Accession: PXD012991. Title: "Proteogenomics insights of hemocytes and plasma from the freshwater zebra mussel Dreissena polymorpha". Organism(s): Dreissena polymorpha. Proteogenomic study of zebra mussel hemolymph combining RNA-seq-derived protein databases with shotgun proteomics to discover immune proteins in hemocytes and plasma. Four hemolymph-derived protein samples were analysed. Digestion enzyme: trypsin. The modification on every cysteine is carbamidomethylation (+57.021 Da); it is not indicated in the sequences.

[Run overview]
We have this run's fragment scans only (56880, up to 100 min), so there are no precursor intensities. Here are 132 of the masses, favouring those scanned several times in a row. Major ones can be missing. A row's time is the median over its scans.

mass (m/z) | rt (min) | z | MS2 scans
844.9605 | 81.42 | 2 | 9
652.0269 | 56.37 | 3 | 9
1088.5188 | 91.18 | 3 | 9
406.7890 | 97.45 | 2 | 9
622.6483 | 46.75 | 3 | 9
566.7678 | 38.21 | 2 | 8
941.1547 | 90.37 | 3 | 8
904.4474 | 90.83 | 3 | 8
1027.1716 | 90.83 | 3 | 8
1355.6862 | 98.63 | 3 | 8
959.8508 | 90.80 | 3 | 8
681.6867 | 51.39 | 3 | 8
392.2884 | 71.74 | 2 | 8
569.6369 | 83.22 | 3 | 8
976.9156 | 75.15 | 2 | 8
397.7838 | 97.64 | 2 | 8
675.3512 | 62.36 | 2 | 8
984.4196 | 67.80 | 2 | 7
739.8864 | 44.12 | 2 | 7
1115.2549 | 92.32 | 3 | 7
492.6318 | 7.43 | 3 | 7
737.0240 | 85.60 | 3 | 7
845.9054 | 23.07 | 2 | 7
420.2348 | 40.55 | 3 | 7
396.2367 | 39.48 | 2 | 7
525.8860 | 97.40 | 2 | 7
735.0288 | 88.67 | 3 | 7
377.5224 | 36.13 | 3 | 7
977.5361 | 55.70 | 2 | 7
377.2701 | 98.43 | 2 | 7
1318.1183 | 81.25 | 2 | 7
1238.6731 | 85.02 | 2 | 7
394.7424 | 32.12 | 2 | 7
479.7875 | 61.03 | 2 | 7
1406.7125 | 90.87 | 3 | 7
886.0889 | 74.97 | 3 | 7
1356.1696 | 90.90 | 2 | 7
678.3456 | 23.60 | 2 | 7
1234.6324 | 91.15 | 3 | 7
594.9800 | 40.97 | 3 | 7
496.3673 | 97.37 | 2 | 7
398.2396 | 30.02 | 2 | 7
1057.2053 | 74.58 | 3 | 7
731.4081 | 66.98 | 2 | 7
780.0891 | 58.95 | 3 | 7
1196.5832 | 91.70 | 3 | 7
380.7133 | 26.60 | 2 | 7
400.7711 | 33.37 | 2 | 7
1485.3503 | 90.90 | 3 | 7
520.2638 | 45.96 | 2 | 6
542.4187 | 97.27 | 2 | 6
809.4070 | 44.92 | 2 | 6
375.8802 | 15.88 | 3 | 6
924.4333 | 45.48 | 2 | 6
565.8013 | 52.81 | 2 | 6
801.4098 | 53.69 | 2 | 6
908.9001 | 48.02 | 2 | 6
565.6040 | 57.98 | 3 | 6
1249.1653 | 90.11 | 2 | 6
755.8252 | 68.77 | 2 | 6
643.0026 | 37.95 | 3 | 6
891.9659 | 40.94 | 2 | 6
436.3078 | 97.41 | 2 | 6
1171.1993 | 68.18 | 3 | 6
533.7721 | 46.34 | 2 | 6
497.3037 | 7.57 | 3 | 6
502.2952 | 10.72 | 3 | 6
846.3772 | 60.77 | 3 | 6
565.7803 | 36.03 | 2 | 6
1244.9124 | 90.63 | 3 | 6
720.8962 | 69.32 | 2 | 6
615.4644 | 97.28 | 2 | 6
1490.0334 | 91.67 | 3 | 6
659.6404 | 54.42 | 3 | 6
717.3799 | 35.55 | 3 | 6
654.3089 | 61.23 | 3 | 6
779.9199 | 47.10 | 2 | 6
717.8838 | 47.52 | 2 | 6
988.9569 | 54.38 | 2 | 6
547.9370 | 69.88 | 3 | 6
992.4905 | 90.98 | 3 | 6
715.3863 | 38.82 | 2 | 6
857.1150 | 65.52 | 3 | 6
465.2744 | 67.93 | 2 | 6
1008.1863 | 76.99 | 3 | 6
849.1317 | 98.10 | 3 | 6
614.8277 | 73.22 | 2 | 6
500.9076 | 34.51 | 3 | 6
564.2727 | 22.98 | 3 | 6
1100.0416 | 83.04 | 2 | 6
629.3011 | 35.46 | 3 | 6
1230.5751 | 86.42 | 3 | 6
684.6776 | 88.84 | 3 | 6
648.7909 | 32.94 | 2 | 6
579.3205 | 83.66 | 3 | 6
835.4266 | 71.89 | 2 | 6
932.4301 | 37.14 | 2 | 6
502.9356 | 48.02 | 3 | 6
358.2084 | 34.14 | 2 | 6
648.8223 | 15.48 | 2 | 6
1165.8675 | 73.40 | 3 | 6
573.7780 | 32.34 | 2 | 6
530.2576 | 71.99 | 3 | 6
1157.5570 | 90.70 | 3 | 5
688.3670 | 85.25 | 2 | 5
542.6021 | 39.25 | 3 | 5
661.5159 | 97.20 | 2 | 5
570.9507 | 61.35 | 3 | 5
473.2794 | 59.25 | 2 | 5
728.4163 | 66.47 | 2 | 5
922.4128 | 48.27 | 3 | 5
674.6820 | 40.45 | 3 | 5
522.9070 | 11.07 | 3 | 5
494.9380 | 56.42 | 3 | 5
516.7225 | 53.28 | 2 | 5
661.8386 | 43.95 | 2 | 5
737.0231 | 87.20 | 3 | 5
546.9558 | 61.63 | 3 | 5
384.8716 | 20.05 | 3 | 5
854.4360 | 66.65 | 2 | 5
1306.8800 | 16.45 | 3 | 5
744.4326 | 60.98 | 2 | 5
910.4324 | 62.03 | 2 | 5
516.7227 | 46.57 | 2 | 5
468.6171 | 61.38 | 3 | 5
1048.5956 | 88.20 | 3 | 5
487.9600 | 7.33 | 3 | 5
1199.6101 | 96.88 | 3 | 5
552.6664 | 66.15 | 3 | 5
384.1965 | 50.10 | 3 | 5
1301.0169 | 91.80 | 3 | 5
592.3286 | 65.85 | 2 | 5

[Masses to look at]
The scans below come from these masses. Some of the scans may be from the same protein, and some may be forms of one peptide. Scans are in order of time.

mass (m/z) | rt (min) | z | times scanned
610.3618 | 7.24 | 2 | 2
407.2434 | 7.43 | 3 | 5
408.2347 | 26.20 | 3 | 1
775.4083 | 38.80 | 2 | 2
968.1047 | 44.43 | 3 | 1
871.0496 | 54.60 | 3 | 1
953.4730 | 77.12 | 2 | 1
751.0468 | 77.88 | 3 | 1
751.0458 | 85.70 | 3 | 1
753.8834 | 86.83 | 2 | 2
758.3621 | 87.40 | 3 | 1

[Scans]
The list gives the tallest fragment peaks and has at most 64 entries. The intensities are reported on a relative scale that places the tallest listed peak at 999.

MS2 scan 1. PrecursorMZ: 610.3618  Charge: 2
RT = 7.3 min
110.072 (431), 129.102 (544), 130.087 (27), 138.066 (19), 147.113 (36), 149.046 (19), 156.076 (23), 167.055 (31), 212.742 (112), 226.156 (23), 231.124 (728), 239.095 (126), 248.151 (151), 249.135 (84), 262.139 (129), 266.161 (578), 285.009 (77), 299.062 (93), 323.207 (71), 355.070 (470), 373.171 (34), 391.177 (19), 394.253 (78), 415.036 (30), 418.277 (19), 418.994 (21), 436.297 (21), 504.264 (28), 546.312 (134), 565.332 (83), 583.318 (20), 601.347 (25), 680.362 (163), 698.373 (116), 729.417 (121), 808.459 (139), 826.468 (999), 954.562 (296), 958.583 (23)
Identified fragments: y7+ 826.468; b2+ 266.161; y1-H2O+ 129.102; imm(H) 110.072; y8+ 954.562; internal-PPKLED 680.362; b2-H2O+ 248.151; y7-H2O+ 808.459; y9++ 546.312; y2+ 262.139; y6+ 729.417; b2-NH3+ 249.135; internal-PPKLE 565.332; b3+ 394.253; internal-KPP 323.207; y1+ 147.113; y3-H2O+ 373.171; y4+ 504.264; y1-NH3+ 130.087; prec-H2O++ 601.347; internal-KP 226.156; b8+ 958.583; y3+ 391.177
Likeliest peptide: KHKPPKLEDK
Certainty: firm

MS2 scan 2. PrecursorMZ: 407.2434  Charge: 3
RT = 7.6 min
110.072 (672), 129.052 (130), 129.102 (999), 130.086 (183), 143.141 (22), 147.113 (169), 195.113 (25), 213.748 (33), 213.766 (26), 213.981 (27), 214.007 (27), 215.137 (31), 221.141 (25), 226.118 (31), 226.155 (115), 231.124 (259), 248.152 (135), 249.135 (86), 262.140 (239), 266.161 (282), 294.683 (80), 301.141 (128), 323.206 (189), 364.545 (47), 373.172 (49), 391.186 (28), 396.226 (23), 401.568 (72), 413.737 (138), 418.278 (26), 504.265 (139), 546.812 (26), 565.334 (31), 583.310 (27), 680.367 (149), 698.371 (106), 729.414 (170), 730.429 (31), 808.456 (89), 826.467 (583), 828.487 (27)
The same neutral mass as scan 1, at another charge and at about the same time. Recurring here: scan 1's b2+, y1+, y2+, y3+, y4+, y6+ and y7+.
Identified fragments: y1-H2O+ 129.102; imm(H) 110.072; y7+ 826.467; b2+ 266.161; y2+ 262.140; internal-KPP 323.206; y1-NH3+ 130.086; y6+ 729.414; y1+ 147.113; y4+ 504.265; y7++ 413.737; b2-H2O+ 248.152; internal-KP 226.155; y7-H2O+ 808.456; b2-NH3+ 249.135; b5++ 294.683; prec-NH3+++ 401.568; y3-H2O+ 373.172; y9+++ 364.545; internal-PPKLE 565.334; y3+ 391.186; internal-PKLED 583.310; internal-PP 195.113
Likeliest peptide: KHKPPKLEDK
Certainty: firm

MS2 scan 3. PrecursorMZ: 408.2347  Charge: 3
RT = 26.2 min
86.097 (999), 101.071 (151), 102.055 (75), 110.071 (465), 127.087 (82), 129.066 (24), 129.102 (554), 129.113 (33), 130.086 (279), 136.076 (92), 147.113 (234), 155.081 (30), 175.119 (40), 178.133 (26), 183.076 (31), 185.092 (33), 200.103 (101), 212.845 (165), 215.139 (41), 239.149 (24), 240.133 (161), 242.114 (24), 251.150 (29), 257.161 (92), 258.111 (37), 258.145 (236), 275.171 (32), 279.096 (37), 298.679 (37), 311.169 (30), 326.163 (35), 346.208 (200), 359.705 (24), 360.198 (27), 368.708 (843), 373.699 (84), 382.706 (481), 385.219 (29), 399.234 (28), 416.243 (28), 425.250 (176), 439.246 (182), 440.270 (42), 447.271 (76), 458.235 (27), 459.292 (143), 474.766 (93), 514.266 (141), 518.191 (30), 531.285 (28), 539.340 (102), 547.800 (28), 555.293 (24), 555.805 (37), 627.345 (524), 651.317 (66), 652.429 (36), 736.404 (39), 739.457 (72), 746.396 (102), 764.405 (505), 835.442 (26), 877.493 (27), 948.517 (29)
Identified fragments: imm(L/I) 86.097; y1-H2O+ 129.102; b5+ 627.345; b6+ 764.405; b6++ 382.706; imm(H) 110.071; y1-NH3+ 130.086; y2-NH3+ 258.145; y1+ 147.113; y3+ 346.208; b7++ 439.246; imm(Q) 101.071; y4+ 459.292; b6-H2O+ 746.396; internal-AQ 200.103; b8++ 474.766; y2-H2O+ 257.161; b6-H2O++ 373.699; imm(E) 102.055; a2+ 215.139; a6+ 736.404; y5++ 298.679; imm(R) 129.113; y2+ 275.171; internal-RLD 385.219; internal-HL 251.150; b8+ 948.517; b3+ 399.234; b7+ 877.493
Likeliest peptide: LERLDHLAQK
Certainty: firm

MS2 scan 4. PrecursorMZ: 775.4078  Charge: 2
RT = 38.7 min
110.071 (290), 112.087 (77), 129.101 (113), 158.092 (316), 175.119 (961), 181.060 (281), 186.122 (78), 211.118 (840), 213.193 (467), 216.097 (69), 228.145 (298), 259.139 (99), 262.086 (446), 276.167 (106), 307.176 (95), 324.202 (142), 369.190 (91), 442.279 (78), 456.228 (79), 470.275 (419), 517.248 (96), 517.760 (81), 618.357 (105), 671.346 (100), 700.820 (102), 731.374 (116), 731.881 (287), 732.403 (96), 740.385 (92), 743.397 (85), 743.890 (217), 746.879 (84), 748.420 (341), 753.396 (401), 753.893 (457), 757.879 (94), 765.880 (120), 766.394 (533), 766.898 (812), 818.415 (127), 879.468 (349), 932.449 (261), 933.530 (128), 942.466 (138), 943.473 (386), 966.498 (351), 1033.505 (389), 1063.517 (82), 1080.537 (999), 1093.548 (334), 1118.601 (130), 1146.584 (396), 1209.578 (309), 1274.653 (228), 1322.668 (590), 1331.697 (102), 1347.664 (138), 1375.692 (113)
Identified fragments: y9+ 1080.537; y1+ 175.119; b2-NH3+ 211.118; prec-NH3++ 766.898; y11+ 1322.668; prec-H2O++ 766.394; b4+ 470.275; b10+ 1146.584; b9+ 1033.505; y8+ 966.498; y7+ 879.468; y1-NH3+ 158.092; y10+ 1209.578; b2+ 228.145; b8+ 932.449; b11+ 1274.653; b3-NH3+ 324.202; a10+ 1118.601; b7+ 818.415; y12-NH3++ 731.374; b12+ 1375.692; y2+ 276.167; y5+ 618.357; b6+ 671.346; y2-NH3+ 259.139; y6+ 732.403; b9++ 517.248; y9-NH3+ 1063.517; a4+ 442.279; imm(R-NH3) 112.087; internal-NT 216.097
Likeliest peptide: ARLENSFNTLQTR
Certainty: firm

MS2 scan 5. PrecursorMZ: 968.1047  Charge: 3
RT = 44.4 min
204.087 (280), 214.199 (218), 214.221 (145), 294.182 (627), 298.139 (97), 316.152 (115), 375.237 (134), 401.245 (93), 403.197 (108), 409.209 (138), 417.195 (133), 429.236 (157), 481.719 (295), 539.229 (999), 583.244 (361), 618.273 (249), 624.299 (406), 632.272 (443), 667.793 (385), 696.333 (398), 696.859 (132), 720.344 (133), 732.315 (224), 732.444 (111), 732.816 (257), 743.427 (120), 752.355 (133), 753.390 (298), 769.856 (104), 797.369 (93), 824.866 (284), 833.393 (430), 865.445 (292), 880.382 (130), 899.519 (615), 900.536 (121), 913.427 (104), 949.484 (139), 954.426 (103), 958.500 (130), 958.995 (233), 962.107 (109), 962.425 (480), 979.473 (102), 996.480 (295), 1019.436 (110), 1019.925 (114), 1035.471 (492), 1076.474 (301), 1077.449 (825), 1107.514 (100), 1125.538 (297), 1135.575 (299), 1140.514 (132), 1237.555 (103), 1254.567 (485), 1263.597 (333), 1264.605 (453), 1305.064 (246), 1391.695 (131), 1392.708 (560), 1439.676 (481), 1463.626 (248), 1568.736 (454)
Identified fragments: b8++ 539.229; b8+ 1077.449; y2+ 294.182; y17++ 1035.471; y10+ 1254.567; y12+ 1439.676; b7+ 962.425; y13+ 1568.736; b9++ 632.272; b6+ 833.393; y5+ 624.299; b5+ 696.333; b10++ 667.793; b4+ 583.244; y9+ 1125.538; y8+ 996.480; b7++ 481.719; y7+ 865.445; b13++ 824.866; b11++ M+1 732.816; b11+ 1463.626; b21++ 1305.064; b11++ 732.315; y3+ 409.209; b6++ 417.195; y12++ 720.344; y6+ 752.355; b14-H2O++ 880.382; b16++ 1019.436; prec-H2O+++ 962.107; y15++ 913.427; y10-NH3+ 1237.555; y8-NH3+ 979.473; y9-H2O+ 1107.514
Likeliest peptide: HRCEIHEDWAEGKEEMLQSQDFK
Certainty: firm

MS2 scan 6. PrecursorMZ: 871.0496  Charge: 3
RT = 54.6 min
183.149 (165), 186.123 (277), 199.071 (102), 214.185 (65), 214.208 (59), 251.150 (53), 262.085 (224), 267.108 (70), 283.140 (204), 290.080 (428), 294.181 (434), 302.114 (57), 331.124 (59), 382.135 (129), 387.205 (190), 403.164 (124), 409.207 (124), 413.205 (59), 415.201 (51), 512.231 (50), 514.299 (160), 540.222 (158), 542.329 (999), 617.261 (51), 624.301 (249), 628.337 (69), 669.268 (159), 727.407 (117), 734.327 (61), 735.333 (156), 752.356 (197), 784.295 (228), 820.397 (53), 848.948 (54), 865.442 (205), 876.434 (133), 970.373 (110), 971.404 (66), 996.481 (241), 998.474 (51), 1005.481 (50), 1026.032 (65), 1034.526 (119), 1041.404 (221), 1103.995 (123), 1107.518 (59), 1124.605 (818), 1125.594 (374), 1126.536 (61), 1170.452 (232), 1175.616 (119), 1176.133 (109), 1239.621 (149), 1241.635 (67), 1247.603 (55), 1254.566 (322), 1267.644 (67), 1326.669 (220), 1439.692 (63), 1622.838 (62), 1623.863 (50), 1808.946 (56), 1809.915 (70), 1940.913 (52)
Identified fragments: y2+ 294.181; b2+ 290.080; y10+ 1254.566; internal-GK 186.123; y5+ 624.301; y8+ 996.481; b9+ 1170.452; b6+ 784.295; a2+ 262.085; b8+ 1041.404; y7+ 865.442; y6+ 752.356; b5+ 669.268; b4+ 540.222; y6-NH3+ 735.333; internal-HED 382.135; b3+ 403.164; y3+ 409.207; y18++ 1103.995; b7+ 970.373; internal-HE 267.108; y12+ 1439.692; internal-SQD 331.124; y9-H2O+ 1107.518; internal-DW 302.114; y14++ 820.397; internal-IH 251.150; a4+ 512.231
Likeliest peptide: CEIHEDWAEGKEEMLQSQDFK as its M+2 isotope
Certainty: firm

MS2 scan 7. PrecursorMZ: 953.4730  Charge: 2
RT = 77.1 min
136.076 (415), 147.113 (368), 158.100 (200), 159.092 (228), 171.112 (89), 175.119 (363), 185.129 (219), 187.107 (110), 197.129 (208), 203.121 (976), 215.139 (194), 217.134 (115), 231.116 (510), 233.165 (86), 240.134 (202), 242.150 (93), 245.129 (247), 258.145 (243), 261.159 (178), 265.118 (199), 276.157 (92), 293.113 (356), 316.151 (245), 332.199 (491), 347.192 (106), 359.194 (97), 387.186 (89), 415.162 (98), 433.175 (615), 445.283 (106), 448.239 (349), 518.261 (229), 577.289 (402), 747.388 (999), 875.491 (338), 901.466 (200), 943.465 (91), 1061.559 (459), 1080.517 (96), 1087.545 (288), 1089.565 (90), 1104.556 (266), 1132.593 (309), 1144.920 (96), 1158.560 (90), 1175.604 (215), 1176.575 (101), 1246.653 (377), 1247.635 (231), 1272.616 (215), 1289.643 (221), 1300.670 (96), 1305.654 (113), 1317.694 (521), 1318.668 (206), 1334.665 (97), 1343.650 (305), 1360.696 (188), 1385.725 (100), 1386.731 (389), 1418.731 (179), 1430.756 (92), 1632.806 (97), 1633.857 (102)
Identified fragments: y7+ 747.388; a2+ 203.121; b4+ 433.175; b2+ 231.116; y5+ 577.289; y1+ 147.113; y4+ 448.239; y12-NH3+ 1343.650; y9-NH3+ 1087.545; y9+ 1104.556; internal-SDI 316.151; y2-H2O+ 258.145; imm(W) 159.092; y11+ 1289.643; internal-IA 185.129; y10+ 1175.604; y11-NH3+ 1272.616; y8-NH3+ 901.466; y12+ 1360.696; internal-VS 187.107; y3+ 347.192; b4-H2O+ 415.162; y2+ 276.157; internal-GL 171.112; internal-SDIA 387.186
Likeliest peptide: MVSDIANAWK(carb)GLETAEK
Certainty: fair

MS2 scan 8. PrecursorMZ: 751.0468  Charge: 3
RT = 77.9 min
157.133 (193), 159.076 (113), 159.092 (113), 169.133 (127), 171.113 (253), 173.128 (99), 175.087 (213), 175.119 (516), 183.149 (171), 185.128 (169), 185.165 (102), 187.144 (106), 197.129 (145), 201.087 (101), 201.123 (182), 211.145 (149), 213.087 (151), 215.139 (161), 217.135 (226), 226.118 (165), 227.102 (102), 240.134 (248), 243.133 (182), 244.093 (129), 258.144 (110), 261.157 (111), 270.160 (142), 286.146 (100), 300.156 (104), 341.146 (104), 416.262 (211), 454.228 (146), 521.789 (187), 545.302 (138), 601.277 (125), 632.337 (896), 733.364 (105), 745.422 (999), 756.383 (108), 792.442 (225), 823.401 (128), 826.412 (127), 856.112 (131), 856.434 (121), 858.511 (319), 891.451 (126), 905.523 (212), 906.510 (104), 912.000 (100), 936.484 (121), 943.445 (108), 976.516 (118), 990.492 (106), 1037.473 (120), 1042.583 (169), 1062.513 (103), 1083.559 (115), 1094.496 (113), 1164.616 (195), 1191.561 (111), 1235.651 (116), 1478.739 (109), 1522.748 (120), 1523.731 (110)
Identified fragments: y6+ 745.422; y5+ 632.337; y1+ 175.119; y7+ 858.511; b2+ 171.113; internal-EK-H2O 240.134; y3+ 416.262; y8-H2O++ 521.789; internal-LE 243.133; internal-LS 201.123; y8-H2O+ 1042.583; internal-LE-CO 215.139; b5-H2O+ 454.228; y4+ 545.302; b6+ 601.277; y12+ 1522.748; imm(W) 159.092; b11+ 1191.561; internal-EK 258.144; y11++ 733.364; b3+ 300.156; b10+ 1062.513; internal-AE 201.087; y2-NH3+ 286.146; internal-LS-CO 173.128
Likeliest peptide: GLETAEKGFEEW(ox)LLSELQR
Certainty: good

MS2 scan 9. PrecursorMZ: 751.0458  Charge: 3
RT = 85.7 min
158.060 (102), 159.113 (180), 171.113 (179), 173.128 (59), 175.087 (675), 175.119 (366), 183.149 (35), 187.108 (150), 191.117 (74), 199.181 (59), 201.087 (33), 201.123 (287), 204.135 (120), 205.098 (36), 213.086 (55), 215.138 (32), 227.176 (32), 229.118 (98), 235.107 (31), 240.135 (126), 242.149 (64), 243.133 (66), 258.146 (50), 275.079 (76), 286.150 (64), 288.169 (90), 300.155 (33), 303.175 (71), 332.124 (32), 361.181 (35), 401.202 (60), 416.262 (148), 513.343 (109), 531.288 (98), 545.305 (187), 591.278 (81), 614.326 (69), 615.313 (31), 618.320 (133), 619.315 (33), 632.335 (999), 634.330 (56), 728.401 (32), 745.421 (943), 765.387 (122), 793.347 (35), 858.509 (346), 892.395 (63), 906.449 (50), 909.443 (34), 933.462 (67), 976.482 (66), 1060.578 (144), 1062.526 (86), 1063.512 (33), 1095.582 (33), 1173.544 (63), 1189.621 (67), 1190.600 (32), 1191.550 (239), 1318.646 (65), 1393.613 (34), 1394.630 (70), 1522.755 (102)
The same precursor as scan 8, but 8 min later. The peaks in common include that scan's b11+, y1+, y3+, y4+, y5+, y6+, y7+ and y12+.
Identified fragments: y5+ 632.335; y6+ 745.421; y1+ 175.119; y7+ 858.509; internal-LS 201.123; b11+ 1191.550; y4+ 545.305; b2+ 171.113; y3+ 416.262; y8+ 1060.578; internal-EK-H2O 240.135; y12+ 1522.755; y2+ 303.175; y5-H2O+ 614.326; b9+ 933.462; y9+ 1189.621; internal-LE 243.133; y16++ 976.482; y10+ 1318.646; y2-NH3+ 286.150; internal-LQ 242.149; b11-H2O+ 1173.544; b4+ 401.202; internal-LS-CO 173.128; internal-LL-CO 199.181; internal-EK 258.146; internal-GF 205.098; b12+ 1393.613; b16-H2O++ 909.443; b3+ 300.155; internal-AE 201.087; internal-EW(ox) 332.124; internal-LE-CO 215.138; y6-NH3+ 728.401; internal-LL 227.176; y5-NH3+ 615.313
Likeliest peptide: GLETAEKGFEEW(ox)LLSELQR
Certainty: good

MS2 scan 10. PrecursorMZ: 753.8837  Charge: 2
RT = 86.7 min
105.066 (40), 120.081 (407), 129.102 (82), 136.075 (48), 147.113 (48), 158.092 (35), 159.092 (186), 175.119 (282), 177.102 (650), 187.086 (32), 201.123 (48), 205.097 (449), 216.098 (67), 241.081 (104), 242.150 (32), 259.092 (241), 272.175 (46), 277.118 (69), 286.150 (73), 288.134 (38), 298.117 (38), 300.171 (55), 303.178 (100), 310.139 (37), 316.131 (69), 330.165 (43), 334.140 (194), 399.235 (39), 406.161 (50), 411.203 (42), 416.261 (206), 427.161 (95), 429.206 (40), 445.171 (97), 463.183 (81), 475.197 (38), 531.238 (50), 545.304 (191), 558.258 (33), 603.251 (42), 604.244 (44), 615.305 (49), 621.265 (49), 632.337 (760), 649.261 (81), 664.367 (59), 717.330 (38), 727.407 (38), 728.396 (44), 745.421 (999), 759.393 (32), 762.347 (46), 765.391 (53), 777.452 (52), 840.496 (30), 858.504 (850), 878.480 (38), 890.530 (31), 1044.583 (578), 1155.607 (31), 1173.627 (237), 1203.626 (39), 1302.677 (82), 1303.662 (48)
Compared with scan 9, the neutral mass is about 744.36 Da lighter. The peaks in common include that scan's y1+, y2+, y3+, y4+, y5+, y6+ and y7+. Shifted by that mass: that scan's b12+ to 649.261 (b5+ here).
Identified fragments: y6+ 745.421; y7+ 858.504; y5+ 632.337; a2+ 177.102; y8+ 1044.583; b2+ 205.097; imm(F) 120.081; y1+ 175.119; internal-EE 259.092; y9+ 1173.627; y3+ 416.261; b3+ 334.140; y4+ 545.304; imm(W) 159.092; internal-EE-H2O 241.081; y2+ 303.178; b4-H2O+ 445.171; y10+ 1302.677; b5+ 649.261; b4+ 463.183; y2-NH3+ 286.150; internal-FE 277.118; b3-H2O+ 316.131; internal-WL 300.171; internal-FEE 406.161; y5-NH3+ 615.305; a5+ 621.265; internal-LS 201.123; internal-WL-CO 272.175; b6+ 762.347; y6-NH3+ 728.396; internal-LSE 330.165; y3-NH3+ 399.235; y6-H2O+ 727.407; y1-NH3+ 158.092; internal-EEWL 558.258; internal-LQ 242.150; b2-H2O+ 187.086; y9-H2O+ 1155.607; y7-H2O+ 840.496
Likeliest peptide: GFEEWLLSELQR
Certainty: firm

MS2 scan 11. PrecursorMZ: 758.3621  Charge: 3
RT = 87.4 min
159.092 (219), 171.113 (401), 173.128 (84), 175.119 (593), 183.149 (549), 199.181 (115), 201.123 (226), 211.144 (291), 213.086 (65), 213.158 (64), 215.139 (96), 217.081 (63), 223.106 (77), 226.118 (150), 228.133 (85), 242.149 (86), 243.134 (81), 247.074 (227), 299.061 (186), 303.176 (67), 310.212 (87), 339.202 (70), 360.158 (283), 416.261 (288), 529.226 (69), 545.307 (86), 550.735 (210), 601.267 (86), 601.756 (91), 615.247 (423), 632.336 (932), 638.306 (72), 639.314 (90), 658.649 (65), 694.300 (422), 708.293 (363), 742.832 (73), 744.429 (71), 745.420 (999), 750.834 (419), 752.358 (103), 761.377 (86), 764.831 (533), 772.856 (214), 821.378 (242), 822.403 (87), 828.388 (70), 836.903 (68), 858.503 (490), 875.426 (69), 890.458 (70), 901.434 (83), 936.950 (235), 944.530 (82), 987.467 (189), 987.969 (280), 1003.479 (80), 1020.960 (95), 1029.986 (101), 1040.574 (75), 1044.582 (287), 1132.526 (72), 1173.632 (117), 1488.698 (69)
Relative to scan 8, this peptide measures about 21.95 Da heavier. Recurring here: that scan's b2+, y1+, y3+, y4+, y5+, y6+ and y7+.
Identified fragments: y6+ 745.420; y5+ 632.336; y1+ 175.119; b13++ 764.831; y7+ 858.503; b11++ 615.247; b2+ 171.113; b12++ 708.293; y3+ 416.261; y8+ 1044.582; y16++ M+1 987.969; b14++ 821.378; y15++ 936.950; internal-LS 201.123; imm(W) 159.092; y12++ 772.856; b10++ 550.735; y16++ 987.467; y9+ 1173.632; prec-H2O+++ 752.358; internal-LE-CO 215.139; y4+ 545.307; internal-LQ 242.149; internal-LS-CO 173.128; internal-LE 243.134; y13-NH3++ 828.388; y13++ 836.903; y2+ 303.176; y16+++ 658.649; internal-SE 217.081
Likeliest peptide: GLETAEKGFEEWLLSELQR with a calcium ion in place of two protons (+37.947 Da) (unlocalised)
Certainty: good

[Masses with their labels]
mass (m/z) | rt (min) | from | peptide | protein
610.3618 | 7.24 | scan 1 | KHKPPKLEDK | F-actin cross-linking protein (A0A9D4KXE1)
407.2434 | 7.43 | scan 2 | KHKPPKLEDK | F-actin cross-linking protein (A0A9D4KXE1)
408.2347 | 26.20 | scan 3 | LERLDHLAQK | F-actin cross-linking protein (A0A9D4KXE1)
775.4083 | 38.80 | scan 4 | ARLENSFNTLQTR | F-actin cross-linking protein (A0A9D4KXE1)
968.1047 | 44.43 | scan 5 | HRCEIHEDWAEGKEEMLQSQDFK | F-actin cross-linking protein (A0A9D4KXE1)
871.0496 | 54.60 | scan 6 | CEIHEDWAEGKEEMLQSQDFK as its M+2 isotope | F-actin cross-linking protein (A0A9D4KXE1)
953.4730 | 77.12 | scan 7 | MVSDIANAWK(carb)GLETAEK (uncertain) | F-actin cross-linking protein (A0A9D4KXE1), if the peptide is right
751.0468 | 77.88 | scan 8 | GLETAEKGFEEW(ox)LLSELQR | F-actin cross-linking protein (A0A9D4KXE1)
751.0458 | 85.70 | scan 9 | GLETAEKGFEEW(ox)LLSELQR | F-actin cross-linking protein (A0A9D4KXE1)
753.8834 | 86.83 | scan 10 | GFEEWLLSELQR | F-actin cross-linking protein (A0A9D4KXE1)
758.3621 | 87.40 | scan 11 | GLETAEKGFEEWLLSELQR with a calcium ion in place of two protons (+37.947 Da) (unlocalised) | F-actin cross-linking protein (A0A9D4KXE1)

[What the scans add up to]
- Scans 1, 2, 3, 4, 5, 6, 8, 9, 10 and 11: 7 peptides of F-actin cross-linking protein (DPMN_090261, A0A9D4KXE1). These scans cover residues 321-343, 369-397 and 400-422 of its 927 residues. Scan 7 may belong here too.